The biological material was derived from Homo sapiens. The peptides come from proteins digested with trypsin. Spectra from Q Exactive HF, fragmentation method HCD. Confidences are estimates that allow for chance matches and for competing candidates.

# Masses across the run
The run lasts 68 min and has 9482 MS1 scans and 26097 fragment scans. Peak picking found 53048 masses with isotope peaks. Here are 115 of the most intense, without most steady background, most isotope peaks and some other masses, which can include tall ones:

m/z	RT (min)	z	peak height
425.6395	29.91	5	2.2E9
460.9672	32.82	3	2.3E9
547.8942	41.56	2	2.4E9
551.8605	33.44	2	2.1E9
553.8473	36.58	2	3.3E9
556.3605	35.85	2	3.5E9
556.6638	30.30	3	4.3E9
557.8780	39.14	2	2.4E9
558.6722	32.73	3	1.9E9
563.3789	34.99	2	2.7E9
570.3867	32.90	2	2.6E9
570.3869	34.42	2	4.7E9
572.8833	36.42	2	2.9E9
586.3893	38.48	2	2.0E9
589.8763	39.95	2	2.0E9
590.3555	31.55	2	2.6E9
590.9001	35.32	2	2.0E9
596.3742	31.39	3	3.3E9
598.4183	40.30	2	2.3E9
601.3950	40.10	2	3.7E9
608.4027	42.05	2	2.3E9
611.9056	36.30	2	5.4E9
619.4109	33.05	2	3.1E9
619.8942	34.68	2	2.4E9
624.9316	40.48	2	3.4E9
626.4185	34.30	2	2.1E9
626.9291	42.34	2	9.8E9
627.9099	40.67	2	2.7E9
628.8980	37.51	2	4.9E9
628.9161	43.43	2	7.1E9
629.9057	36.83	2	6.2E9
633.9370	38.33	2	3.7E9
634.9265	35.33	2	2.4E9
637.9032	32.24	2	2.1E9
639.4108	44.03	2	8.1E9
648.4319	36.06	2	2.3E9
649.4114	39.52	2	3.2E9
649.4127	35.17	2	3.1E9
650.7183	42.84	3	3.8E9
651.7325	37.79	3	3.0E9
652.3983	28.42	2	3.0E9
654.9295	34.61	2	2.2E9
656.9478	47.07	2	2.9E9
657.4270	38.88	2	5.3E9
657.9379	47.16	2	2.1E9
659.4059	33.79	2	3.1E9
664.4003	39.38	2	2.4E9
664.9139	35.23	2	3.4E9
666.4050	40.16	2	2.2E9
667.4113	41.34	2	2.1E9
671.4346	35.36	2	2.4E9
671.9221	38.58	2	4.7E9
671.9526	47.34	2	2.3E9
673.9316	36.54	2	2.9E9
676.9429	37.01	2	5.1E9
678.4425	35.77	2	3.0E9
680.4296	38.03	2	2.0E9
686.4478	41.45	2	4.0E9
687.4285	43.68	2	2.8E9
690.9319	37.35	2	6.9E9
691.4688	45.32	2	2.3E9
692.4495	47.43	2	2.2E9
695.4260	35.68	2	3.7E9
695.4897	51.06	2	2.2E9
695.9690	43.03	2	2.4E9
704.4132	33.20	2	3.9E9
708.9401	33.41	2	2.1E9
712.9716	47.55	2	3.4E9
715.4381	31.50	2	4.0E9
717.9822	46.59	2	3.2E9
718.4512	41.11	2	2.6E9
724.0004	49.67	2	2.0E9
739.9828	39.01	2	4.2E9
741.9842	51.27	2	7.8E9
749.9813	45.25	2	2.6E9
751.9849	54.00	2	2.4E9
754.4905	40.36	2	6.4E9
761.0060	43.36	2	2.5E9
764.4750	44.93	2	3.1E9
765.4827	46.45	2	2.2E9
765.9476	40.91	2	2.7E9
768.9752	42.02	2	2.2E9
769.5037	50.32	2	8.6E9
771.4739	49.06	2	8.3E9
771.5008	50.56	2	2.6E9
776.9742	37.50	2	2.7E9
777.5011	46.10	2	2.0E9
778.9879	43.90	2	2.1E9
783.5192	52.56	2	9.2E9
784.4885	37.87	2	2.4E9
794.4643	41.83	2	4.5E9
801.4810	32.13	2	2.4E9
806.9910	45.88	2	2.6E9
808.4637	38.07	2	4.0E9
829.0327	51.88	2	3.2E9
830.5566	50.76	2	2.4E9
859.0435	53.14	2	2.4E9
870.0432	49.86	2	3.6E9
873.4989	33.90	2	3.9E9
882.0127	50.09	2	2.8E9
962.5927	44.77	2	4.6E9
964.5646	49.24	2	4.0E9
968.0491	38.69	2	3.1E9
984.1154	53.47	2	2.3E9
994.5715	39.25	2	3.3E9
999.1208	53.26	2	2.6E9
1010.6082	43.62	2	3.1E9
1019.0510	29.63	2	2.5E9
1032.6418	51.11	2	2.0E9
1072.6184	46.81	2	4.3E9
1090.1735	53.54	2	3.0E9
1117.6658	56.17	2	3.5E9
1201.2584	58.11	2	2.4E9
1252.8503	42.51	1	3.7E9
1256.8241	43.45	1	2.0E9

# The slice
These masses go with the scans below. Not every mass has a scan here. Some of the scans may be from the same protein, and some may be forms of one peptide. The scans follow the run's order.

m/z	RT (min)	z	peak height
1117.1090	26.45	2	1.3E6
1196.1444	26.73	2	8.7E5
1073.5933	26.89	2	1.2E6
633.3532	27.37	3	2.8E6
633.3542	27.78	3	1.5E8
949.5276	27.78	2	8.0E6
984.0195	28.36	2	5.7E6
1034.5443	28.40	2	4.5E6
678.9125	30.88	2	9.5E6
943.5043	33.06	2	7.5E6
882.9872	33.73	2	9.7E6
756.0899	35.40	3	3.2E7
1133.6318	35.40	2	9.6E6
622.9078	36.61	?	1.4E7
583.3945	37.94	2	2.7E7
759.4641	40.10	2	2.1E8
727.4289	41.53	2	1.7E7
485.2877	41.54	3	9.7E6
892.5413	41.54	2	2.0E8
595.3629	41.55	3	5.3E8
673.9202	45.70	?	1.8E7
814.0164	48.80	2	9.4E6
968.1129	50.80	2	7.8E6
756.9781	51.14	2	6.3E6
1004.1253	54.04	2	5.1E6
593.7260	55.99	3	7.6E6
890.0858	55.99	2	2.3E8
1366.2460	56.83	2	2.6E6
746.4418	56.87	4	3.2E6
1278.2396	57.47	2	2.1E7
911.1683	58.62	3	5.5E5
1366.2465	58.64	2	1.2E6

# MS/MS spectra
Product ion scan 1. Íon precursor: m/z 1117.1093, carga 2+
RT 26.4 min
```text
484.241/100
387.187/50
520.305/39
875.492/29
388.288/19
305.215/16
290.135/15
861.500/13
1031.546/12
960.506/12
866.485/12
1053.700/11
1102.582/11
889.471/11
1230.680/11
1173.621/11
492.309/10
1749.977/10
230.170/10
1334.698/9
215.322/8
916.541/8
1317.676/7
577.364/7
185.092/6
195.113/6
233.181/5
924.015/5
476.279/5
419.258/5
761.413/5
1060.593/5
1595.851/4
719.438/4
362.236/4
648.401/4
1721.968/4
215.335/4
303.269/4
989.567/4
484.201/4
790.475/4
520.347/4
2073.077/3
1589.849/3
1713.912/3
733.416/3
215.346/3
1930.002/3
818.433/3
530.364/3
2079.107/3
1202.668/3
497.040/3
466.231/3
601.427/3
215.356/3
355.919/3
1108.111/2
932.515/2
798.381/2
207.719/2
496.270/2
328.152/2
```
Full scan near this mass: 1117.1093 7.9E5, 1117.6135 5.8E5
Labelled peaks: {"290.135": "y3+ +PSS", "387.187": "y4+ +P", "484.241": "y5+ +P", "916.541": "y6+ +K(tmtpro)", "1060.593": "y8+ +GS", "1202.668": "y10+ +AA", "1713.912": "y17+", "362.236": "b1+ +(tmtpro)-G", "419.258": "b2+ +G", "520.305": "b3+ +T", "761.413": "b6+ +PGS", "818.433": "b7+ +G", "889.471": "b8+ +A", "960.506": "b9+ +A", "1031.546": "b10+ +A", "1102.582": "b11+ +A", "1173.621": "b12+ +A", "1317.676": "b14+ +GS", "1749.977": "b15+ +K(tmtpro)", "875.492": "b15++", "924.015": "b16++ +P", "466.231": "y5-H2O+", "866.485": "b15-H2O++", "492.309": "a3+", "733.416": "a6+", "932.515": "a9+", "1108.111": "prec-H2O++", "185.092": "internal-PS", "195.113": "internal-PP", "530.364": "internal-K(tmtpro)P", "577.364": "internal-GSK(tmtpro)", "648.401": "internal-AGSK(tmtpro)", "305.215": "cleaved tag"}
Proposed peptide: (tmtpro)-GGTPGSGAAAAAGSK(tmtpro)PPPSS [very high, 99%]
Protein: AT-rich interactive domain-containing protein 1A (ARID1A, O14497)

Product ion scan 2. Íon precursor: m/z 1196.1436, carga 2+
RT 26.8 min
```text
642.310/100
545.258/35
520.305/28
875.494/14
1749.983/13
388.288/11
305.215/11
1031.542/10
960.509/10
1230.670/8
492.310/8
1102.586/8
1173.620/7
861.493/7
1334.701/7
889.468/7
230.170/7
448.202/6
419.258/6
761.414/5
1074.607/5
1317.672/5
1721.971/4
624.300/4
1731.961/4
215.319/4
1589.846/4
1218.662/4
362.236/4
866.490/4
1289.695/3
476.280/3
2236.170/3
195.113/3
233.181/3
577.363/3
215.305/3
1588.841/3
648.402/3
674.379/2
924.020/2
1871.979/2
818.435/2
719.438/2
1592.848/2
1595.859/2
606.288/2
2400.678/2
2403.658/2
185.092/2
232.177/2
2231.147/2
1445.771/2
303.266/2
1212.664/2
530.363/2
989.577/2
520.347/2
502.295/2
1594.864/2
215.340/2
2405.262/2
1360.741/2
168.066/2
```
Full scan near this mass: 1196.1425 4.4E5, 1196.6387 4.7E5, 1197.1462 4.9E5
Against scan 1, the neutral mass is about 158.07 Da heavier. Recurring here: scan 1's b9+, b10+, b11+, b12+, b14+, b15+, b15++ and b16++. Shifted by that mass: that scan's y3+ to 448.202 (y5+ here), y4+ to 545.258 (y6+ here), y5+ to 642.310 (y7+ here), y6+ to 1074.607 (y8+ here), y8+ to 1218.662 (y10+ here).
Labelled peaks: {"448.202": "y5+", "545.258": "y6+ +P", "642.310": "y7+ +P", "1074.607": "y8+ +K(tmtpro)", "1218.662": "y10+ +GS", "1289.695": "y11+ +A", "1360.741": "y12+ +A", "1871.979": "y19+", "362.236": "b1+ +(tmtpro)-G", "419.258": "b2+ +G", "520.305": "b3+ +T", "674.379": "b5+ +PG", "761.414": "b6+ +S", "818.435": "b7+ +G", "889.468": "b8+ +A", "960.509": "b9+ +A", "1031.542": "b10+ +A", "1102.586": "b11+ +A", "1173.620": "b12+ +A", "1317.672": "b14+ +GS", "1749.983": "b15+ +K(tmtpro)", "875.494": "b15++", "924.020": "b16++ +P", "624.300": "y7-H2O+", "502.295": "b3-H2O+", "1731.961": "b15-H2O+", "866.490": "b15-H2O++", "492.310": "a3+", "1721.971": "a15+", "185.092": "internal-PS", "195.113": "internal-PP", "530.363": "internal-K(tmtpro)P", "577.363": "internal-GSK(tmtpro)", "648.402": "internal-AGSK(tmtpro)", "305.215": "cleaved tag"}
Proposed peptide: (tmtpro)-GGTPGSGAAAAAGSK(tmtpro)PPPSSSA [very high, 99%]
Protein: AT-rich interactive domain-containing protein 1A (ARID1A, O14497)

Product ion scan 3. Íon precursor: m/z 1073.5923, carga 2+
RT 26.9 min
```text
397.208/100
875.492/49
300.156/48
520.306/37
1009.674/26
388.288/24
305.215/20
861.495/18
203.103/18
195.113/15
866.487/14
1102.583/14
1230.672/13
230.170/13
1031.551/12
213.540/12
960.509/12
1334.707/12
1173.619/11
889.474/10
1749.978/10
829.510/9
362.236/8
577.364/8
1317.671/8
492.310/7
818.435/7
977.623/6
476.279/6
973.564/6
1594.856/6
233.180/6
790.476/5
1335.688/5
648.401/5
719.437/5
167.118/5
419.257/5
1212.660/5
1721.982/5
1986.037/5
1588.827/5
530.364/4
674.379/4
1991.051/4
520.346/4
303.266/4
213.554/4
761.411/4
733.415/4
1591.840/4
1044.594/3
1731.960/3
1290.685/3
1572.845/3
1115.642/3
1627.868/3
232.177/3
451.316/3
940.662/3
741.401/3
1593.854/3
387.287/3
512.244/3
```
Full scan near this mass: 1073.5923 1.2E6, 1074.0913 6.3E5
Against scan 1, the neutral mass is about 87.03 Da lighter. Shared peaks include that scan's b8+, b9+, b10+, b11+, b12+, b14+, b15+ and b15++. Shifted by that mass: that scan's y3+ to 203.103 (y2+ here), y4+ to 300.156 (y3+ here), y5+ to 397.208 (y4+ here), y6+ to 829.510 (y5+ here), y8+ to 973.564 (y7+ here).
Labelled peaks: {"203.103": "y2+ +PS", "300.156": "y3+ +P", "397.208": "y4+ +P", "829.510": "y5+ +K(tmtpro)", "973.564": "y7+ +GS", "1044.594": "y8+ +A", "1115.642": "y9+ +A", "362.236": "b1+ +(tmtpro)-G", "419.257": "b2+ +G", "520.306": "b3+ +T", "674.379": "b5+ +PG", "761.411": "b6+ +S", "818.435": "b7+ +G", "889.474": "b8+ +A", "960.509": "b9+ +A", "1031.551": "b10+ +A", "1102.583": "b11+ +A", "1173.619": "b12+ +A", "1317.671": "b14+ +GS", "1749.978": "b15+ +K(tmtpro)", "875.492": "b15++", "1731.960": "b15-H2O+", "866.487": "b15-H2O++", "492.310": "a3+", "733.415": "a6+", "1721.982": "a15+", "167.118": "internal-PP-CO", "195.113": "internal-PP", "530.364": "internal-K(tmtpro)P", "577.364": "internal-GSK(tmtpro)", "648.401": "internal-AGSK(tmtpro)", "305.215": "cleaved tag"}
Proposed peptide: (tmtpro)-GGTPGSGAAAAAGSK(tmtpro)PPPS [very high, 99%]
Protein: AT-rich interactive domain-containing protein 1A (ARID1A, O14497)

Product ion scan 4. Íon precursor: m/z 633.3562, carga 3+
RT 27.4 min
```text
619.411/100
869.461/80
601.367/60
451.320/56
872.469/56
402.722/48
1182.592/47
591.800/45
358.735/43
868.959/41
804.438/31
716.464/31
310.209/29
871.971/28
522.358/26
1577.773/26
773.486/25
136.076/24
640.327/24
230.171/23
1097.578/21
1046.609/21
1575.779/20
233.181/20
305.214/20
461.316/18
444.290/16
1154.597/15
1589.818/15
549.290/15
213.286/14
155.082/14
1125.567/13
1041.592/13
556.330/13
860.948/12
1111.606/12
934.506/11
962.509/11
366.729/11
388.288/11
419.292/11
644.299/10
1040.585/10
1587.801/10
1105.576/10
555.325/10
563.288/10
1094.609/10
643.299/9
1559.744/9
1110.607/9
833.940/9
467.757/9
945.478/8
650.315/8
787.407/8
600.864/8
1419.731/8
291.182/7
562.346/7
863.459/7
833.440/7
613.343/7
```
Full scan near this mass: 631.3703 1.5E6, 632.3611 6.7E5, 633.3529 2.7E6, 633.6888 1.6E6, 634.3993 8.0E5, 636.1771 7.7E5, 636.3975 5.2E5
Labelled peaks: {"451.320": "y1+ +K(tmtpro)", "522.358": "y2+ +A", "619.411": "y3+ +P", "310.209": "y3++", "716.464": "y4+ +P", "358.735": "y4++", "773.486": "y5+ +G", "1094.609": "y8+ +GTY", "461.316": "b1+ +(tmtpro)-R", "804.438": "b4+ +PMD", "402.722": "b4++", "962.509": "b6+ +GT", "1125.567": "b7+ +Y", "563.288": "b7++", "1182.592": "b8+ +G", "591.800": "b8++", "640.327": "b9++ +P", "1419.731": "y11-H2O+", "787.407": "b4-NH3+", "945.478": "b6-NH3+", "934.506": "a6+", "1097.578": "a7+", "1154.597": "a8+", "155.082": "internal-GP", "136.076": "imm Y", "305.214": "cleaved tag"}
Proposed peptide: (tmtpro)-RPMDGTYGPPAK(tmtpro) [very high, 99%]
Protein: AT-rich interactive domain-containing protein 1A (ARID1A, O14497)

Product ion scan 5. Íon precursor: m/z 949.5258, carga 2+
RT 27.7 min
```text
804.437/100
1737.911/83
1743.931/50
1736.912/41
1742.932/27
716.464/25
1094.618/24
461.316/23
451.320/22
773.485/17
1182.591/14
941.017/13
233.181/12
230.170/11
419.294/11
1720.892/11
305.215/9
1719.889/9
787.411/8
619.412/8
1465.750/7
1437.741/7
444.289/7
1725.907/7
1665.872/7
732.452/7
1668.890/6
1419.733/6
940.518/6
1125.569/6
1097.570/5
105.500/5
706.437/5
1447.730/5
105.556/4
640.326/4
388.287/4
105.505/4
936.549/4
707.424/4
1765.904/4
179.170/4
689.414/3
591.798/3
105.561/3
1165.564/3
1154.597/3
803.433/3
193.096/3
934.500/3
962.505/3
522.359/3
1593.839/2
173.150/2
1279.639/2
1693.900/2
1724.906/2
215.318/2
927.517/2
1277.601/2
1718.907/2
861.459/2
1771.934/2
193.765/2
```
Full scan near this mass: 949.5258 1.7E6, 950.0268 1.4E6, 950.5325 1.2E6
Same neutral mass as scan 4, in a different charge state and at about the same time. Recurring here: that scan's b8++, b9++, y1+, y2+, y3+, y4+, y5+ and y8+.
Labelled peaks: {"451.320": "y1+ +K(tmtpro)", "522.359": "y2+ +A", "619.412": "y3+ +P", "716.464": "y4+ +P", "773.485": "y5+ +G", "936.549": "y6+ +Y", "1094.618": "y8+ +GT", "1437.741": "y11+ +PMD", "461.316": "b1+ +(tmtpro)-R", "689.414": "b3+ +PM", "804.437": "b4+ +D", "861.459": "b5+ +G", "962.505": "b6+ +T", "1125.569": "b7+ +Y", "1182.591": "b8+ +G", "591.798": "b8++", "1279.639": "b9+ +P", "640.326": "b9++", "1447.730": "b11+ +PA", "1419.733": "y11-H2O+", "787.411": "b4-NH3+", "1165.564": "b8-NH3+", "1097.570": "a7+", "1154.597": "a8+", "940.518": "prec-H2O++", "941.017": "prec-NH3++", "305.215": "cleaved tag"}
Proposed peptide: (tmtpro)-RPMDGTYGPPAK(tmtpro) [very high, 99%]
Protein: AT-rich interactive domain-containing protein 1A (ARID1A, O14497)

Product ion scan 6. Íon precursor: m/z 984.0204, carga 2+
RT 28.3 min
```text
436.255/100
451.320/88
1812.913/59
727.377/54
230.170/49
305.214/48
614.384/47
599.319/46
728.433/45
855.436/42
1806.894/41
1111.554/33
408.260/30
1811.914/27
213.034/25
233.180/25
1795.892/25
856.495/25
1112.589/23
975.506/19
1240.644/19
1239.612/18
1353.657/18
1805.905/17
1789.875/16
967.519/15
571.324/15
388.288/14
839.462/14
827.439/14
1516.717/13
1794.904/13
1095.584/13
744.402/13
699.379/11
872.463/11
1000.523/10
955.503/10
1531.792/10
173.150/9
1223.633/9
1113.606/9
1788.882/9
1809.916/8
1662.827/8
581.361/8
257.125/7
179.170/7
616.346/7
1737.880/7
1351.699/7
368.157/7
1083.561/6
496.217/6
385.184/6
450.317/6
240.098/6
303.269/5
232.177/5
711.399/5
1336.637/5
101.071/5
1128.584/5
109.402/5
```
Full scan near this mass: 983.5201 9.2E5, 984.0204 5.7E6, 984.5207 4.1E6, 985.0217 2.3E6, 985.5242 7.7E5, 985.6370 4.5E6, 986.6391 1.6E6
Labelled peaks: {"451.320": "y1+ +K(tmtpro)", "614.384": "y2+ +Y", "728.433": "y3+ +N", "1531.792": "y9+", "436.255": "b1+ +(tmtpro)-M", "599.319": "b2+ +Y", "727.377": "b3+ +Q", "855.436": "b4+ +Q", "1111.554": "b6+ +QQ", "1239.612": "b7+ +Q", "1353.657": "b8+ +N", "1516.717": "b9+ +Y", "711.399": "y3-NH3+", "839.462": "y4-NH3+", "967.519": "y5-NH3+", "1095.584": "y6-NH3+", "1223.633": "y7-NH3+", "1351.699": "y8-NH3+", "1336.637": "b8-NH3+", "408.260": "a1+", "571.324": "a2+", "699.379": "a3+", "827.439": "a4+", "1083.561": "a6+", "975.506": "prec-NH3++", "257.125": "internal-QQ", "385.184": "internal-QQQ", "101.071": "imm Q", "305.214": "cleaved tag"}
Proposed peptide: (tmtpro)-MYQQQQQNYK(tmtpro) [very high, 99%]
Protein: AT-rich interactive domain-containing protein 1A (ARID1A, O14497)

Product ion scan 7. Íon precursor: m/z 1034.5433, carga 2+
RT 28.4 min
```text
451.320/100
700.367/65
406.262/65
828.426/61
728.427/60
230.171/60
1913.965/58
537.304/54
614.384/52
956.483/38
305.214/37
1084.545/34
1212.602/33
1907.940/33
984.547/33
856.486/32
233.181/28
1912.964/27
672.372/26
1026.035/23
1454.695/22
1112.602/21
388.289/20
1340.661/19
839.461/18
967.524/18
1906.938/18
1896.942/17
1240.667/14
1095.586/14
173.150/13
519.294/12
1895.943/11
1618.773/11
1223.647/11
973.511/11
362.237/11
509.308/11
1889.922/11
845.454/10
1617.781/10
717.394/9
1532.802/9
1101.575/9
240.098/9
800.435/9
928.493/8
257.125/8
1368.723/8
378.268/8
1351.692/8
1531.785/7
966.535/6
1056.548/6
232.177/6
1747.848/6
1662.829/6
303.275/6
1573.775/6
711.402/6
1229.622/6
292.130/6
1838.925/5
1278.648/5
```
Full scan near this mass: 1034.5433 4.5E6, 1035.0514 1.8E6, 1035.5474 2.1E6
Against scan 6, this peptide measures about 101.05 Da heavier. Recurring here: that scan's y1+, y2+, y3+ and y9+. Moved by the same mass: that scan's b1+ to 537.304 (b2+ here), b2+ to 700.367 (b3+ here), b3+ to 828.426 (b4+ here), b4+ to 956.483 (b5+ here), b6+ to 1212.602 (b7+ here).
Labelled peaks: {"451.320": "y1+ +K(tmtpro)", "614.384": "y2+ +Y", "728.427": "y3+ +N", "856.486": "y4+ +Q", "984.547": "y5+ +Q", "1112.602": "y6+ +Q", "1240.667": "y7+ +Q", "1368.723": "y8+ +Q", "1531.785": "y9+ +Y", "1662.829": "y10+ +M", "406.262": "b1+ +(tmtpro)-T", "537.304": "b2+ +M", "700.367": "b3+ +Y", "828.426": "b4+ +Q", "956.483": "b5+ +Q", "1084.545": "b6+ +Q", "1212.602": "b7+ +Q", "1340.661": "b8+ +Q", "1454.695": "b9+ +N", "1617.781": "b10+ +Y", "711.402": "y3-NH3+", "839.461": "y4-NH3+", "967.524": "y5-NH3+", "1095.586": "y6-NH3+", "1223.647": "y7-NH3+", "1351.692": "y8-NH3+", "519.294": "b2-H2O+", "378.268": "a1+", "509.308": "a2+", "672.372": "a3+", "800.435": "a4+", "928.493": "a5+", "1056.548": "a6+", "1026.035": "prec-NH3++", "257.125": "internal-QQ", "292.130": "internal-YQ", "305.214": "cleaved tag", "1618.773": "b10+ M+1"}
Proposed peptide: (tmtpro)-TMYQQQQQNYK(tmtpro) [very high, 99%]
Protein: AT-rich interactive domain-containing protein 1A (ARID1A, O14497)

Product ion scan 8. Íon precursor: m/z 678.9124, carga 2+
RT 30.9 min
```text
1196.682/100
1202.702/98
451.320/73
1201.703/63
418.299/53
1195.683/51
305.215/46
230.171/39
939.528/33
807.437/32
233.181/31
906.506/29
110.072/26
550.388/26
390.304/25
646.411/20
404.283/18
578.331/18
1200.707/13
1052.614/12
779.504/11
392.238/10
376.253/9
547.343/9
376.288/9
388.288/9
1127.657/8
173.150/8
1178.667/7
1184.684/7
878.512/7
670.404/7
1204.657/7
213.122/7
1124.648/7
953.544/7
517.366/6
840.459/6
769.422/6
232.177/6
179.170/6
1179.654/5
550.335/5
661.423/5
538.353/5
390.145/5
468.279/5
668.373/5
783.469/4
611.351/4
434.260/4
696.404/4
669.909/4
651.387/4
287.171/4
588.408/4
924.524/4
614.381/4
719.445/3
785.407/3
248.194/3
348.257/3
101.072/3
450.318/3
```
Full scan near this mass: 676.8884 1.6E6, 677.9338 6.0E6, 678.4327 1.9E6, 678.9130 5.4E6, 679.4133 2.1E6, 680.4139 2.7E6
Labelled peaks: {"451.320": "y1+ +K(tmtpro)", "611.351": "y2+ +C(cam)", "668.373": "y3+ +G", "769.422": "y4+ +T", "840.459": "y5+ +A", "953.544": "y6+ +I", "404.283": "b1+ +(tmtpro)-V", "517.366": "b2+ +I", "588.408": "b3+ +A", "906.506": "b6+ +TGC(cam)", "376.288": "a1+", "878.512": "a6+", "669.909": "prec-H2O++", "670.404": "prec-NH3++", "305.215": "cleaved tag"}
Proposed peptide: (tmtpro)-VIATGC(cam)K(tmtpro) [very high, 98%]
Protein: Methenyltetrahydrofolate synthase domain-containing protein (MTHFSD, Q2M296)

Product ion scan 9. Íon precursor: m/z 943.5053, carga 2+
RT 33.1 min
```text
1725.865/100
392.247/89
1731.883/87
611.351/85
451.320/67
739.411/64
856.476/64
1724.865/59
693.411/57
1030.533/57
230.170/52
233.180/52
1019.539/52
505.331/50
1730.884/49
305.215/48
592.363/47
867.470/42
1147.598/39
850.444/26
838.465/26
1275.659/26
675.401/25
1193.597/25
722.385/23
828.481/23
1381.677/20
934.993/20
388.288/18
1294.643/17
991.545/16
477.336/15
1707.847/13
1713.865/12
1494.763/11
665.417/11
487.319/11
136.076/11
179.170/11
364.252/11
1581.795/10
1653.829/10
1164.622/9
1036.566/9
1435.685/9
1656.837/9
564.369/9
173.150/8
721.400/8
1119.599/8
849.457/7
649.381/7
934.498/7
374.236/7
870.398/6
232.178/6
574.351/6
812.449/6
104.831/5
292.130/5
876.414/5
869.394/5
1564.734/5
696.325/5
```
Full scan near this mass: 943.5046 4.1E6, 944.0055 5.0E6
Labelled peaks: {"451.320": "y1+ +K(tmtpro)", "611.351": "y2+ +C(cam)", "739.411": "y3+ +Q", "867.470": "y4+ +Q", "1030.533": "y5+ +Y", "1193.597": "y6+ +Y", "1294.643": "y7+ +T", "1381.677": "y8+ +S", "1494.763": "y9+ +L", "392.247": "b1+ +(tmtpro)-S", "505.331": "b2+ +L", "592.363": "b3+ +S", "693.411": "b4+ +T", "856.476": "b5+ +Y", "1019.539": "b6+ +Y", "1147.598": "b7+ +Q", "1275.659": "b8+ +Q", "1435.685": "b9+ +C(cam)", "721.400": "y3-H2O+", "722.385": "y3-NH3+", "849.457": "y4-H2O+", "850.444": "y4-NH3+", "487.319": "b2-H2O+", "574.351": "b3-H2O+", "675.401": "b4-H2O+", "838.465": "b5-H2O+", "364.252": "a1+", "477.336": "a2+", "564.369": "a3+", "665.417": "a4+", "828.481": "a5+", "991.545": "a6+", "1119.599": "a7+", "934.498": "prec-H2O++", "934.993": "prec-NH3++", "292.130": "internal-YQ", "136.076": "imm Y", "305.215": "cleaved tag"}
Proposed peptide: (tmtpro)-SLSTYYQQC(cam)K(tmtpro) [very high, 99%]
Protein: Mitogen-activated protein kinase kinase kinase 7 (MAP3K7, O43318)

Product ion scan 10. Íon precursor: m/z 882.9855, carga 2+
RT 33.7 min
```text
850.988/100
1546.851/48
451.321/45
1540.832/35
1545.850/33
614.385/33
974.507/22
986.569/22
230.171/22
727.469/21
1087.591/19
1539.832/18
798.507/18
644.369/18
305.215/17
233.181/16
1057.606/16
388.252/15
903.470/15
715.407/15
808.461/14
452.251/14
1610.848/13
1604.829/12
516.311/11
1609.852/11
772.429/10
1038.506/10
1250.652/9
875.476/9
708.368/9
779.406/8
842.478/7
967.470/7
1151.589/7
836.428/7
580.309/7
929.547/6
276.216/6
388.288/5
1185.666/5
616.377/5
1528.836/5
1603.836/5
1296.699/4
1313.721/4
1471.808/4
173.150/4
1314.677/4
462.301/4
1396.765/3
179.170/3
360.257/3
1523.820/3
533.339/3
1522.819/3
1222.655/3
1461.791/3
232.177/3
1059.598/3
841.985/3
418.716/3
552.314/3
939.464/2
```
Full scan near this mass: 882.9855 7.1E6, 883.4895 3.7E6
Labelled peaks: {"451.321": "y1+ +K(tmtpro)", "614.385": "y2+ +Y", "727.469": "y3+ +L", "798.507": "y4+ +A", "929.547": "y5+ +M", "986.569": "y6+ +G", "1057.606": "y7+ +A", "1185.666": "y8+ +Q", "1313.721": "y9+ +Q", "452.251": "b1+ +(tmtpro)-M(ox)", "580.309": "b2+ +Q", "708.368": "b3+ +Q", "779.406": "b4+ +A", "836.428": "b5+ +G", "967.470": "b6+ +M", "1038.506": "b7+ +A", "1151.589": "b8+ +L", "1296.699": "y9-NH3+", "516.311": "b2-CH4SO+", "644.369": "b3-CH4SO+", "715.407": "b4-CH4SO+", "772.429": "b5-CH4SO+", "903.470": "b6-CH4SO+", "974.507": "b7-CH4SO+", "1087.591": "b8-CH4SO+", "1250.652": "b9-CH4SO+", "552.314": "a2+", "850.988": "prec-CH4SO++", "305.215": "cleaved tag"}
Proposed peptide: (tmtpro)-M(ox)QQAGMALYK(tmtpro) [very high, 99%]
Protein: N-alpha-acetyltransferase 25, NatB auxiliary subunit (NAA25, Q14CX7)

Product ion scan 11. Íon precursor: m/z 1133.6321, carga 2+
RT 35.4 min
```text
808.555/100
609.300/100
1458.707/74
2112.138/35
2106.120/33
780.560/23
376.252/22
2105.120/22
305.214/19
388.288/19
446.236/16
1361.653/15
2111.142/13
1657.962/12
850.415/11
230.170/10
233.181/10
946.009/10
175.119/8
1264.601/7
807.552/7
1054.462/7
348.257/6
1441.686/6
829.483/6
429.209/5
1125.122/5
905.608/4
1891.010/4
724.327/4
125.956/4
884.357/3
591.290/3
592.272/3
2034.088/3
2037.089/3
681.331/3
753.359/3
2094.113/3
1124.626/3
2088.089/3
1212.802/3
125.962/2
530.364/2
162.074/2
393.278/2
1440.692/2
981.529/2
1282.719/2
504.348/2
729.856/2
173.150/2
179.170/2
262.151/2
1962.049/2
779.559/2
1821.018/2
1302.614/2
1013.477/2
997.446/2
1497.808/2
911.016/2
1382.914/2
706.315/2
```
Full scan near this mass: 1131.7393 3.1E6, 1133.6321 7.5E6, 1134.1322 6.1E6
Labelled peaks: {"175.119": "y1+ +R", "262.151": "y2+ +S", "446.236": "y4+ +PS", "609.300": "y5+ +Y", "724.327": "y6+ +D", "884.357": "y7+ +C(cam)", "997.446": "y8+ +L", "1054.462": "y9+ +G", "1264.601": "y11+ +PL", "1361.653": "y12+ +P", "681.331": "y12++", "1458.707": "y13+ +P", "729.856": "y13++", "1891.010": "y14+ +K(tmtpro)", "946.009": "y14++", "376.252": "b1+ +(tmtpro)-A", "808.555": "b2+ +K(tmtpro)", "905.608": "b3+ +P", "1212.802": "b6+ +PPL", "1382.914": "b8+ +GL", "1657.962": "b10+ +C(cam)D", "829.483": "b10++", "1821.018": "b11+ +Y", "911.016": "b11++", "429.209": "y4-NH3+", "591.290": "y5-H2O+", "592.272": "y5-NH3+", "706.315": "y6-H2O+", "1440.692": "y13-H2O+", "1441.686": "y13-NH3+", "348.257": "a1+", "780.560": "a2+", "1124.626": "prec-H2O++", "1125.122": "prec-NH3++", "530.364": "internal-K(tmtpro)P", "305.214": "cleaved tag"}
Proposed peptide: (tmtpro)-AK(tmtpro)PPPLGLC(cam)DYPSSR [very high, 99%]
Protein: Tubulin--tyrosine ligase-like protein 12 (TTLL12, Q14166)

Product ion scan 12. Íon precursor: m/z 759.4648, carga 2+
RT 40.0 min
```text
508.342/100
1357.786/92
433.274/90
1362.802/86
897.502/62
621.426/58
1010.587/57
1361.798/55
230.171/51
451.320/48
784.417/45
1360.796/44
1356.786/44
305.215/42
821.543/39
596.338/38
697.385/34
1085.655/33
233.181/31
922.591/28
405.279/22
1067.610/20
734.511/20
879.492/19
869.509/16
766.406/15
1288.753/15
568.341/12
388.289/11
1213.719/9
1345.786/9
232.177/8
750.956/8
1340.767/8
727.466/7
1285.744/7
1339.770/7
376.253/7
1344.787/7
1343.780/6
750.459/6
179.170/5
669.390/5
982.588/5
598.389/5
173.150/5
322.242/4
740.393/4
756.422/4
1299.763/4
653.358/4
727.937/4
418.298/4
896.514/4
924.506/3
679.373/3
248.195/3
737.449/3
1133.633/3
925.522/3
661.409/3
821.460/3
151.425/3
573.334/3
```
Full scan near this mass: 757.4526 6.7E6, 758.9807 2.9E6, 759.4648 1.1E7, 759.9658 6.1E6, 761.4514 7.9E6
Labelled peaks: {"451.320": "y1+ +K(tmtpro)", "508.342": "y2+ +G", "621.426": "y3+ +L", "734.511": "y4+ +L", "821.543": "y5+ +S", "922.591": "y6+ +T", "1085.655": "y7+ +Y", "433.274": "b1+ +(tmtpro)-Q", "596.338": "b2+ +Y", "697.385": "b3+ +T", "784.417": "b4+ +S", "897.502": "b5+ +L", "1010.587": "b6+ +L", "1067.610": "b7+ +G", "679.373": "b3-H2O+", "766.406": "b4-H2O+", "879.492": "b5-H2O+", "405.279": "a1+", "568.341": "a2+", "669.390": "a3+", "756.422": "a4+", "869.509": "a5+", "982.588": "a6+", "750.459": "prec-H2O++", "750.956": "prec-NH3++", "305.215": "cleaved tag"}
Proposed peptide: (tmtpro)-QYTSLLGK(tmtpro) [very high, 99%]
Protein: Diablo IAP-binding mitochondrial protein (DIABLO, Q9NR28)

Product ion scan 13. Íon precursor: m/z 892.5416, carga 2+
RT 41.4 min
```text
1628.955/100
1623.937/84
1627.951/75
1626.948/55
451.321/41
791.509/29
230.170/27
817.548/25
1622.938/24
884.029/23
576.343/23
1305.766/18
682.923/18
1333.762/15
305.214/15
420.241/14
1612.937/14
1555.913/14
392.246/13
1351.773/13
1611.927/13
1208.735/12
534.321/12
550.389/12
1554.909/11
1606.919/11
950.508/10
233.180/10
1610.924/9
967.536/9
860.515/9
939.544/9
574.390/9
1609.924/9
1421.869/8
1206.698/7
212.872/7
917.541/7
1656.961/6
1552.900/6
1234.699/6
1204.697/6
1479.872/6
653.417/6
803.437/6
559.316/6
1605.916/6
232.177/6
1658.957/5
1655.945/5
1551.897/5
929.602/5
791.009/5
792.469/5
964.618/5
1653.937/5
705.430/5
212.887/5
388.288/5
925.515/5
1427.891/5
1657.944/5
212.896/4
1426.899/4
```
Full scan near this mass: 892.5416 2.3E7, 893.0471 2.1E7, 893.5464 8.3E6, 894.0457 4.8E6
Labelled peaks: {"451.321": "y1+ +K(tmtpro)", "550.389": "y2+ +V", "817.548": "y5+ +PGL", "964.618": "y6+ +F", "1208.735": "y8+ +PF", "682.923": "y9++ +R", "420.241": "b1+ +(tmtpro)-D", "576.343": "b2+ +R", "967.536": "b5+ +PFF", "1234.699": "b8+ +PGL", "1333.762": "b9+ +V", "559.316": "b2-NH3+", "803.437": "b4-NH3+", "950.508": "b5-NH3+", "392.246": "a1+", "939.544": "a5+", "1206.698": "a8+", "1305.766": "a9+", "884.029": "prec-NH3++", "305.214": "cleaved tag"}
Proposed peptide: (tmtpro)-DRPFFPGLVK(tmtpro) [very high, 99%]
Protein: Isoform 3 of Nucleoside diphosphate kinase B (NME2, P22392-2) (or a close relative)

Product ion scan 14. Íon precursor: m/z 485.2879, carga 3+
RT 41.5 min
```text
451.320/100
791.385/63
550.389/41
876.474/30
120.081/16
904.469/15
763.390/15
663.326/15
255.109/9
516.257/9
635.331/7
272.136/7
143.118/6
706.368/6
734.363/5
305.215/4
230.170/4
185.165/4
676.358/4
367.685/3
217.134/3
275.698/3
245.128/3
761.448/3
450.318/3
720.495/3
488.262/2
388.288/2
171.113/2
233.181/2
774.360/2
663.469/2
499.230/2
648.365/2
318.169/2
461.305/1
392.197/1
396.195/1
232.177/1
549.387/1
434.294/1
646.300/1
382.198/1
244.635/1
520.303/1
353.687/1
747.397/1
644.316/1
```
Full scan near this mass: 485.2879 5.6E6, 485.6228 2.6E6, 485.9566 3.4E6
Labelled peaks: {"451.320": "y1+ +K(tmtpro)", "550.389": "y2+ +V", "275.698": "y2++", "663.469": "y3+ +L", "720.495": "y4+ +G", "272.136": "b2+ +DR", "516.257": "b4+ +PF", "663.326": "b5+ +F", "734.363": "b6+ +A", "367.685": "b6++", "791.385": "b7+ +G", "396.195": "b7++", "904.469": "b8+ +L", "434.294": "y1-NH3+", "255.109": "b2-NH3+", "499.230": "b4-NH3+", "646.300": "b5-NH3+", "774.360": "b7-NH3+", "488.262": "a4+", "635.331": "a5+", "706.368": "a6+", "763.390": "a7+", "876.474": "a8+", "143.118": "internal-GL-CO", "171.113": "internal-GL", "217.134": "internal-PF-CO", "245.128": "internal-PF", "392.197": "internal-PFF", "120.081": "imm F", "305.215": "cleaved tag"}
Proposed peptide: DRPFFAGLVK(tmtpro) [very high, 99%]
Protein: Isoform 3 of Nucleoside diphosphate kinase B (NME2, P22392-2) (or a close relative)

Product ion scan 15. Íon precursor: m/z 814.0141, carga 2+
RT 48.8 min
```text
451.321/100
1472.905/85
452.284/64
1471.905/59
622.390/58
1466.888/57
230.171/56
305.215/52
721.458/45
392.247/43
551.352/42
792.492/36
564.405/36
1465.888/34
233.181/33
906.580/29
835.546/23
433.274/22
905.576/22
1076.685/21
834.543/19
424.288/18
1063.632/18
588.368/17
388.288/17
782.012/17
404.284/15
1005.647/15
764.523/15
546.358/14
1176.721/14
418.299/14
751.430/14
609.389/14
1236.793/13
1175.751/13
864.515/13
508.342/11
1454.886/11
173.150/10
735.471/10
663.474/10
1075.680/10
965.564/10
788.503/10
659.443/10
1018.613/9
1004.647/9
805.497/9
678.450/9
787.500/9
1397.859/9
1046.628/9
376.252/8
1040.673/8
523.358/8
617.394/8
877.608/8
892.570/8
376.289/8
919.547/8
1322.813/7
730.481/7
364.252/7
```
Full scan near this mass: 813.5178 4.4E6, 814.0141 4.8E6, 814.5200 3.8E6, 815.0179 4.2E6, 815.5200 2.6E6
Labelled peaks: {"451.321": "y1+ +K(tmtpro)", "564.405": "y2+ +I", "678.450": "y3+ +N", "735.471": "y4+ +G", "792.492": "y5+ +G", "905.576": "y6+ +L", "1004.647": "y7+ +V", "1075.680": "y8+ +A", "452.284": "b1+ +(tmtpro)-F", "551.352": "b2+ +V", "622.390": "b3+ +A", "721.458": "b4+ +V", "834.543": "b5+ +L", "424.288": "a1+", "523.358": "a2+", "305.215": "cleaved tag", "835.546": "b5+ M+1", "906.580": "y6+ M+1", "1005.647": "y7+ M+1", "1076.685": "y8+ M+1"}
Proposed peptide: (tmtpro)-FVAVLGGNIK(tmtpro) as its M+1 isotope [high, 90%]
Protein: ATP-dependent DNA helicase DDX11 (DDX11, Q96FC9) (or a close relative)

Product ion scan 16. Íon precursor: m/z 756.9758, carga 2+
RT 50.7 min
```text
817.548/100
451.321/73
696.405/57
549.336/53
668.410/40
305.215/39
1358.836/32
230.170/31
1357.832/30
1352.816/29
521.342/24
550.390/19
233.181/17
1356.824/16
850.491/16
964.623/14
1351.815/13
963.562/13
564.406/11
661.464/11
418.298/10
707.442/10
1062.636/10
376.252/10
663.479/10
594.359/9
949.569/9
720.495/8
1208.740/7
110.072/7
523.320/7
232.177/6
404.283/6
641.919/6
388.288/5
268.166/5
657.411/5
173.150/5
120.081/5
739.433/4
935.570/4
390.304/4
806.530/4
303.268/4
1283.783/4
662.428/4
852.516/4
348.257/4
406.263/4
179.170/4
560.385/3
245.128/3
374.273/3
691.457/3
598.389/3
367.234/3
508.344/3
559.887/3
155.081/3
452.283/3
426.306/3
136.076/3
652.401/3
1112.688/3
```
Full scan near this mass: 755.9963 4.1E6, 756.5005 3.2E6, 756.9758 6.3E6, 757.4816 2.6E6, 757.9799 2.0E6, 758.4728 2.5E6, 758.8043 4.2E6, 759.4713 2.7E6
Against scan 13, the neutral mass is about 271.13 Da lighter. The peaks in common include scan 13's y1+, y2+, y5+ and y6+. Shifted by that mass: that scan's b5+ to 696.405 (b3+ here), b8+ to 963.562 (b6+ here), b9+ to 1062.636 (b7+ here).
Labelled peaks: {"451.321": "y1+ +K(tmtpro)", "550.390": "y2+ +V", "663.479": "y3+ +L", "720.495": "y4+ +G", "817.548": "y5+ +P", "964.623": "y6+ +F", "549.336": "b2+ +(tmtpro)-PF", "696.405": "b3+ +F", "963.562": "b6+ +PGL", "1062.636": "b7+ +V", "374.273": "a1+", "521.342": "a2+", "668.410": "a3+", "935.570": "a6+", "155.081": "internal-PG", "245.128": "internal-FP", "268.166": "internal-PGL", "367.234": "internal-PGLV", "120.081": "imm F", "305.215": "cleaved tag"}
Proposed peptide: (tmtpro)-PFFPGLVK(tmtpro) [very high, 99%]
Protein: Isoform 3 of Nucleoside diphosphate kinase B (NME2, P22392-2) (or a close relative)

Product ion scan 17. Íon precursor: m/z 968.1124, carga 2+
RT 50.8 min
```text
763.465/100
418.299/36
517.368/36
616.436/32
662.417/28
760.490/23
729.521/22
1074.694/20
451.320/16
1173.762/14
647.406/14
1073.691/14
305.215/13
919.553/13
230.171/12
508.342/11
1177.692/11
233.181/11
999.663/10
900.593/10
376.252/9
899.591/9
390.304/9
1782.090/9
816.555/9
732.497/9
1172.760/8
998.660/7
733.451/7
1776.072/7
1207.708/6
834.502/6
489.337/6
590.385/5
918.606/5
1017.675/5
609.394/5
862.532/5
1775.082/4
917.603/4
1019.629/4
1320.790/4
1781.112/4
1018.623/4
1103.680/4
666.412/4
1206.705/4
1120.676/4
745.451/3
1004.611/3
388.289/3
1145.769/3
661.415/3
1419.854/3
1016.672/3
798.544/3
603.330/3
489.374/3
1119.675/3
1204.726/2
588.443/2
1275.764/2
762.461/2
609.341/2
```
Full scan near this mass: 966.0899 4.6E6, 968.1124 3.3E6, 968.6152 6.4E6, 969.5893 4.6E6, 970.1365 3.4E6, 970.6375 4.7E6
Labelled peaks: {"451.320": "y1+ +K(tmtpro)", "508.342": "y2+ +G", "609.394": "y3+ +T", "666.412": "y4+ +G", "763.465": "y5+ +P", "862.532": "y6+ +V", "919.553": "y7+ +G", "1018.623": "y8+ +V", "1119.675": "y9+ +T", "1206.705": "y10+ +S", "418.299": "b1+ +(tmtpro)-L", "517.368": "b2+ +V", "616.436": "b3+ +V", "729.521": "b4+ +L", "816.555": "b5+ +S", "917.603": "b6+ +T", "1016.672": "b7+ +V", "1073.691": "b8+ +G", "1172.760": "b9+ +V", "745.451": "y5-H2O+", "798.544": "b5-H2O+", "899.591": "b6-H2O+", "998.660": "b7-H2O+", "390.304": "a1+", "489.374": "a2+", "588.443": "a3+", "305.215": "cleaved tag", "900.593": "b6-H2O+ M+1", "918.606": "b6+ M+1", "1019.629": "y8+ M+1"}
Proposed peptide: (tmtpro)-LVVLSTVGVPGTGK(tmtpro) [very high, 99%]
Protein: Up-regulator of cell proliferation (URGCP, Q8TCY9)

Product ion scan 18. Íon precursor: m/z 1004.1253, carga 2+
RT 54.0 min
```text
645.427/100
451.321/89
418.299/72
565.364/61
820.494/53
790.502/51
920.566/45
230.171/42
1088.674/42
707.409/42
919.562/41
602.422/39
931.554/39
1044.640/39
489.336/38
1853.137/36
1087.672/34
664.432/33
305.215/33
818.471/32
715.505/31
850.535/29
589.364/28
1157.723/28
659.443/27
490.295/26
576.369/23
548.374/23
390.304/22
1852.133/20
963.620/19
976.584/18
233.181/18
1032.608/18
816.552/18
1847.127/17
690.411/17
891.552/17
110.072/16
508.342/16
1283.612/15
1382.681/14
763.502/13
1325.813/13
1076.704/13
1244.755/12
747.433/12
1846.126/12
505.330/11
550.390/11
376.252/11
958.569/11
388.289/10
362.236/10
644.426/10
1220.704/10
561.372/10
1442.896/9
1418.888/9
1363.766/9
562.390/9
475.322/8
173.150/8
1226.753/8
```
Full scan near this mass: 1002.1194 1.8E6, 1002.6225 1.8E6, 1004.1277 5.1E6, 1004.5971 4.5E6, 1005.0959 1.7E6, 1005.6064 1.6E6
Labelled peaks: {"451.321": "y1+ +K(tmtpro)", "508.342": "y2+ +G", "565.364": "y3+ +G", "664.432": "y4+ +V", "763.502": "y5+ +V", "850.535": "y6+ +S", "963.620": "y7+ +L", "1076.704": "y8+ +L", "1418.888": "y12+", "362.236": "b1+ +(tmtpro)-G", "490.295": "b2+ +Q", "589.364": "b3+ +V", "690.411": "b4+ +T", "747.433": "b5+ +G", "818.471": "b6+ +A", "931.554": "b7+ +L", "1044.640": "b8+ +L", "1157.723": "b9+ +L", "1244.755": "b10+ +S", "1442.896": "b12+ +VV", "1226.753": "b10-H2O+", "1325.813": "b11-H2O+", "561.372": "a3+", "305.215": "cleaved tag"}
Proposed peptide: (tmtpro)-GQVTGALLLSVVGGK(tmtpro) [very high, 99%]
Protein: ATP-dependent DNA helicase DDX11 (DDX11, Q96FC9)

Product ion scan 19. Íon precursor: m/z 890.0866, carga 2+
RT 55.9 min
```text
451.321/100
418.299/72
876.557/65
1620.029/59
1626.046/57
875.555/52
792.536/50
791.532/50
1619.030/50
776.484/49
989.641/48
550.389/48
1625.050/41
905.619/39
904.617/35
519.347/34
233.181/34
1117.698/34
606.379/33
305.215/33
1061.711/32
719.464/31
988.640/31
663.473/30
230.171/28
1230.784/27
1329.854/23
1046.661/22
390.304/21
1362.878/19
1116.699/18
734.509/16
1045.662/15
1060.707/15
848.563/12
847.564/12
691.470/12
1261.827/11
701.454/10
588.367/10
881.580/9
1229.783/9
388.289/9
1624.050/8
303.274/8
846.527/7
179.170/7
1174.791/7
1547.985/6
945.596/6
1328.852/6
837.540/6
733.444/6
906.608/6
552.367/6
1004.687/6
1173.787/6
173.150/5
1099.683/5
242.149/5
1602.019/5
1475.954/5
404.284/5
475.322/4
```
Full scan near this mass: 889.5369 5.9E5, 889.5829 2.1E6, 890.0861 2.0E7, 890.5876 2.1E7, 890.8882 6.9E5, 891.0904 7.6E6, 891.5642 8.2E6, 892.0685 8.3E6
Labelled peaks: {"451.321": "y1+ +K(tmtpro)", "550.389": "y2+ +V", "663.473": "y3+ +L", "734.509": "y4+ +A", "791.532": "y5+ +G", "904.617": "y6+ +I", "1060.707": "y8+ +GV", "1173.787": "y9+ +L", "418.299": "b1+ +(tmtpro)-L", "519.347": "b2+ +T", "606.379": "b3+ +S", "719.464": "b4+ +L", "776.484": "b5+ +G", "875.555": "b6+ +V", "988.640": "b7+ +I", "1045.662": "b8+ +G", "1116.699": "b9+ +A", "1229.783": "b10+ +L", "1328.852": "b11+ +V", "588.367": "b3-H2O+", "701.454": "b4-H2O+", "390.304": "a1+", "691.470": "a4+", "847.564": "a6+", "881.580": "prec-NH3++", "242.149": "internal-IGA", "305.215": "cleaved tag", "792.536": "y5+ M+1", "848.563": "a6+ M+1", "905.619": "y6+ M+1", "1174.791": "y9+ M+1"}
Proposed peptide: (tmtpro)-LTSLGVIGALVK(tmtpro) [very high, 99%]
Protein: CCR4-NOT transcription complex subunit 9 (CNOT9, Q92600)

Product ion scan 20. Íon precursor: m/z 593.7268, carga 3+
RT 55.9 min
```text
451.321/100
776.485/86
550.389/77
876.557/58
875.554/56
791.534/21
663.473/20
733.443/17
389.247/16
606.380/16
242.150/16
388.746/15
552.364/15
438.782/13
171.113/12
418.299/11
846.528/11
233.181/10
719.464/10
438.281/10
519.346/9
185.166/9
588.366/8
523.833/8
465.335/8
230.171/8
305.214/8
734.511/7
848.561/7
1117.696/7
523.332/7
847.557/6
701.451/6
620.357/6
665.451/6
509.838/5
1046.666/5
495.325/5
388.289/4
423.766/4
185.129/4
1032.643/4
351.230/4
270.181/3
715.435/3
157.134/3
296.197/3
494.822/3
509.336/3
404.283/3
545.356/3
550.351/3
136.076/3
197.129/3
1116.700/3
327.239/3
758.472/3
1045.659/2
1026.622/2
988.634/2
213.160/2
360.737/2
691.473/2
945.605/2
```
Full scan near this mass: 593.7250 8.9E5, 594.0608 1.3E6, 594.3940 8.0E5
Same neutral mass as scan 19, in a different charge state and at about the same time. Recurring here: scan 19's b7+, b8+, b9+, y1+, y2+, y3+, y4+ and y5+.
Labelled peaks: {"451.321": "y1+ +K(tmtpro)", "550.389": "y2+ +V", "663.473": "y3+ +L", "734.511": "y4+ +A", "791.534": "y5+ +G", "418.299": "b1+ +(tmtpro)-L", "519.346": "b2+ +T", "606.380": "b3+ +S", "719.464": "b4+ +L", "776.485": "b5+ +G", "875.554": "b6+ +V", "988.634": "b7+ +I", "1045.659": "b8+ +G", "1116.700": "b9+ +A", "588.366": "b3-H2O+", "701.451": "b4-H2O+", "758.472": "b5-H2O+", "691.473": "a4+", "847.557": "a6+", "157.134": "internal-AL-CO", "171.113": "internal-LG", "185.129": "internal-AL", "185.166": "internal-VI-CO", "213.160": "internal-VI", "242.150": "internal-IGA", "270.181": "internal-LGV", "305.214": "cleaved tag", "876.557": "b6+ M+1"}
Proposed peptide: (tmtpro)-LTSLGVIGALVK(tmtpro) [very high, 99%]
Protein: CCR4-NOT transcription complex subunit 9 (CNOT9, Q92600)

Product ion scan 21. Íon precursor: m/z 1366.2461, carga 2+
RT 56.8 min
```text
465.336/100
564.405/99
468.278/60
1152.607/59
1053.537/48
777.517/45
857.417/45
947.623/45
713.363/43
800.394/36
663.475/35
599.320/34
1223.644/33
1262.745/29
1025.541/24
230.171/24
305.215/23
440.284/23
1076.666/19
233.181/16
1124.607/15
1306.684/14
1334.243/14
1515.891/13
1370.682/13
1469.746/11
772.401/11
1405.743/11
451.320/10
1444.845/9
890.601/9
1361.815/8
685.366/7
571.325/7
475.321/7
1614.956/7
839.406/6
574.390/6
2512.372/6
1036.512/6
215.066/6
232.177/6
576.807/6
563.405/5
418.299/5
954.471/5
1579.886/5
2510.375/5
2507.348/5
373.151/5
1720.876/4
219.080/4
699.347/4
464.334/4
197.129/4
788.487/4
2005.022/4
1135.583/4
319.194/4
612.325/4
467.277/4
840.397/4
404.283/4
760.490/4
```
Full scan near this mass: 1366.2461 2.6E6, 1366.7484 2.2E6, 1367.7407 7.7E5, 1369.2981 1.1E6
Labelled peaks: no assignments
Proposed peptide: none found

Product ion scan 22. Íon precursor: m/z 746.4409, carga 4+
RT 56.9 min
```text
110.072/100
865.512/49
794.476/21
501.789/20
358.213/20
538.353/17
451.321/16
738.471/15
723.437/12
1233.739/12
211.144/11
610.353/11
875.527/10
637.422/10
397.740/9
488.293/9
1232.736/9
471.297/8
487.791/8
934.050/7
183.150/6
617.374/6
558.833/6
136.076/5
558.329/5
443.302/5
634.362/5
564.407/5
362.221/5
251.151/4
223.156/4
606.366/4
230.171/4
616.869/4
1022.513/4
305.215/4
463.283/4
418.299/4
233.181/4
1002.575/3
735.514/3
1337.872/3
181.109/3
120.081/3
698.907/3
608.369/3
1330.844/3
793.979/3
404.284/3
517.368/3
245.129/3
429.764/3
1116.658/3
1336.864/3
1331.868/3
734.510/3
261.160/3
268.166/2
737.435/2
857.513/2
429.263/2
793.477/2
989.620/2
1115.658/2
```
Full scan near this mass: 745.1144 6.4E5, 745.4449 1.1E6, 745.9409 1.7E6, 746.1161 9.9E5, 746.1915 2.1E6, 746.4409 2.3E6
Labelled peaks: {"451.321": "y1+ +K(tmtpro)", "538.353": "y2+ +S", "637.422": "y3+ +V", "738.471": "y4+ +T", "875.527": "y5+ +H", "1232.736": "y8+ +PFL", "616.869": "y8++", "463.283": "b2+ +(tmtpro)-SA", "610.353": "b3+ +F", "723.437": "b4+ +L", "794.476": "b5+ +A", "865.512": "b6+ +A", "1002.575": "b7+ +H", "501.789": "b7++", "1115.658": "b8+ +I", "558.329": "b8++", "793.477": "b12++", "857.513": "y5-H2O+", "429.263": "y5-H2O++", "183.150": "internal-IP-CO", "211.144": "internal-IP", "223.156": "internal-HI-CO", "245.129": "internal-PF", "251.151": "internal-HI", "261.160": "internal-FL", "358.213": "internal-PLF", "471.297": "internal-IPLF", "634.362": "internal-PLFLY", "110.072": "imm H", "120.081": "imm F", "136.076": "imm Y", "305.215": "cleaved tag", "429.764": "y5-H2O++ M+1", "558.833": "b8++ M+1", "617.374": "y8++ M+1", "793.979": "b12++ M+1", "1116.658": "b8+ M+1", "1233.739": "y8+ M+1"}
Proposed peptide: (tmtpro)-SAFLAAHIPLFLYPFLHTVSK(tmtpro) as its M+2 isotope [very high, 99%]
Protein: CCR4-NOT transcription complex subunit 9 (CNOT9, Q92600)

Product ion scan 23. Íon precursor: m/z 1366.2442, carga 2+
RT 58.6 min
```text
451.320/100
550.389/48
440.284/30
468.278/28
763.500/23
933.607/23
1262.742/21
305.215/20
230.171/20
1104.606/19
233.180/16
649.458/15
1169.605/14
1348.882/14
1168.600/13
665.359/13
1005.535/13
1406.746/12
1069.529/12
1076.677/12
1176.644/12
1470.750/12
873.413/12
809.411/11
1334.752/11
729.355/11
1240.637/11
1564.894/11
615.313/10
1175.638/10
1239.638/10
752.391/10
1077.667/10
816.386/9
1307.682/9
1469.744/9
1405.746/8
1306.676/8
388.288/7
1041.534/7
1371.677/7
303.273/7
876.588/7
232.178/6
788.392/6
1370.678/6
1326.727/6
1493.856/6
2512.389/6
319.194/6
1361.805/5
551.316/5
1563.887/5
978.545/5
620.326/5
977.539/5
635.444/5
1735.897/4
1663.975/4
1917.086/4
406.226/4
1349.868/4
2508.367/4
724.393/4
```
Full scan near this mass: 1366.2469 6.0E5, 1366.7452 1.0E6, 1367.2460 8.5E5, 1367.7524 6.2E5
Labelled peaks: {"451.320": "y1+ +K(tmtpro)", "550.389": "y2+ +V", "649.458": "y3+ +V", "763.500": "y4+ +N", "876.588": "y5+ +L", "933.607": "y6+ +G", "1262.742": "y8+ +WE(me)", "1361.805": "y9+ +V", "1563.887": "y11+ +AM", "468.278": "b1+ +(tmtpro)-Y", "615.313": "b2+ +M(ox)", "729.355": "b3+ +N", "816.386": "b4+ +S", "873.413": "b5+ +G", "1069.529": "b7+ +PV", "1168.600": "b8+ +V", "1239.638": "b9+ +A", "1370.678": "b10+ +M", "1469.744": "b11+ +V", "551.316": "b2-CH4SO+", "665.359": "b3-CH4SO+", "752.391": "b4-CH4SO+", "809.411": "b5-CH4SO+", "1005.535": "b7-CH4SO+", "1104.606": "b8-CH4SO+", "1175.638": "b9-CH4SO+", "1306.676": "b10-CH4SO+", "1405.746": "b11-CH4SO+", "440.284": "a1+", "788.392": "a4+", "1041.534": "a7+", "305.215": "cleaved tag", "1169.605": "b8+ M+1", "1176.644": "b9-CH4SO+ M+1", "1240.637": "b9+ M+1", "1307.682": "b10-CH4SO+ M+1", "1371.677": "b10+ M+1", "1406.746": "b11-CH4SO+ M+1", "1470.750": "b11+ M+1"}
Proposed peptide: (tmtpro)-YM(ox)NSGPVVAMVWE(me)GLNVVK(tmtpro) [high, 90%]
Protein: Isoform 3 of Nucleoside diphosphate kinase B (NME2, P22392-2) (or a close relative)

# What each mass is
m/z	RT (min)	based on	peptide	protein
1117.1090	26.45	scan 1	(tmtpro)-GGTPGSGAAAAAGSK(tmtpro)PPPSS	ARID1A
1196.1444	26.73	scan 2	(tmtpro)-GGTPGSGAAAAAGSK(tmtpro)PPPSSSA	ARID1A
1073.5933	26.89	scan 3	(tmtpro)-GGTPGSGAAAAAGSK(tmtpro)PPPS	ARID1A
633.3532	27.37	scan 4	(tmtpro)-RPMDGTYGPPAK(tmtpro)	ARID1A
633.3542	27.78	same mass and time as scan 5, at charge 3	(tmtpro)-RPMDGTYGPPAK(tmtpro)	ARID1A
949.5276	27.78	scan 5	(tmtpro)-RPMDGTYGPPAK(tmtpro)	ARID1A
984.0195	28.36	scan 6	(tmtpro)-MYQQQQQNYK(tmtpro)	ARID1A
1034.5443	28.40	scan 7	(tmtpro)-TMYQQQQQNYK(tmtpro)	ARID1A
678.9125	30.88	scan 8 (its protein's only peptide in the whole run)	(tmtpro)-VIATGC(cam)K(tmtpro)	MTHFSD (rests on one peptide)
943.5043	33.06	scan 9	(tmtpro)-SLSTYYQQC(cam)K(tmtpro)	MAP3K7
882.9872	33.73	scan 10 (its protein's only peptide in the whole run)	(tmtpro)-M(ox)QQAGMALYK(tmtpro)	NAA25 (rests on one peptide)
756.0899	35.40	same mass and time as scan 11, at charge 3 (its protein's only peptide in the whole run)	(tmtpro)-AK(tmtpro)PPPLGLC(cam)DYPSSR	TTLL12 (rests on one peptide)
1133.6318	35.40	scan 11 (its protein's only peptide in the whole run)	(tmtpro)-AK(tmtpro)PPPLGLC(cam)DYPSSR	TTLL12 (rests on one peptide)
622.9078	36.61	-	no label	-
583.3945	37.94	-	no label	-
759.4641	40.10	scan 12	(tmtpro)-QYTSLLGK(tmtpro)	DIABLO
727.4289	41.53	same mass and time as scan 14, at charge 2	DRPFFAGLVK(tmtpro)	NME2 (or a close relative)
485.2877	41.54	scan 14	DRPFFAGLVK(tmtpro)	NME2 (or a close relative)
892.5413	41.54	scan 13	(tmtpro)-DRPFFPGLVK(tmtpro)	NME2 (or a close relative)
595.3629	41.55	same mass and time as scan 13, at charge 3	(tmtpro)-DRPFFPGLVK(tmtpro)	NME2 (or a close relative)
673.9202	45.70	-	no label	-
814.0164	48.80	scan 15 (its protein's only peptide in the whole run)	(tmtpro)-FVAVLGGNIK(tmtpro) as its M+1 isotope	DDX11 (or a close relative) (rests on one peptide)
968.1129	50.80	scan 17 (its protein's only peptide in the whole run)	(tmtpro)-LVVLSTVGVPGTGK(tmtpro)	URGCP (rests on one peptide)
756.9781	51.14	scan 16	(tmtpro)-PFFPGLVK(tmtpro)	NME2 (or a close relative)
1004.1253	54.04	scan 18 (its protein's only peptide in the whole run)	(tmtpro)-GQVTGALLLSVVGGK(tmtpro)	DDX11 (rests on one peptide)
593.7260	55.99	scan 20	(tmtpro)-LTSLGVIGALVK(tmtpro)	CNOT9
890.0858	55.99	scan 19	(tmtpro)-LTSLGVIGALVK(tmtpro)	CNOT9
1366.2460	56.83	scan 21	no label	-
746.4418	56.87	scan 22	(tmtpro)-SAFLAAHIPLFLYPFLHTVSK(tmtpro) as its M+2 isotope	CNOT9
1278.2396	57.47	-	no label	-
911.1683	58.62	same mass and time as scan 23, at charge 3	(tmtpro)-YM(ox)NSGPVVAMVWE(me)GLNVVK(tmtpro)	NME2 (or a close relative)
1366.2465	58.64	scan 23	(tmtpro)-YM(ox)NSGPVVAMVWE(me)GLNVVK(tmtpro)	NME2 (or a close relative)

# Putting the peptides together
- Scans 1, 2, 3, 4, 5, 6 and 7: 6 peptides of AT-rich interactive domain-containing protein 1A (ARID1A, O14497). These scans cover residues 236-257 and 1360-1382 of its 2285 residues.
- Scans 13, 14, 16 and 23: 4 peptides of Isoform 3 of Nucleoside diphosphate kinase B (NME2, P22392-2). These scans cover residues 57-66 and 172-200 of its 267 residues. Each could also come from a close relative.
- Scans 15 and 18: 2 peptides of ATP-dependent DNA helicase DDX11 (DDX11, Q96FC9). These scans cover residues 451-460 and 764-778 of its 970 residues. 1 of the peptides could also come from a close relative.
- Scans 19, 20 and 22: 2 peptides of CCR4-NOT transcription complex subunit 9 (CNOT9, Q92600). These scans cover residues 108-128 and 137-148 of its 299 residues.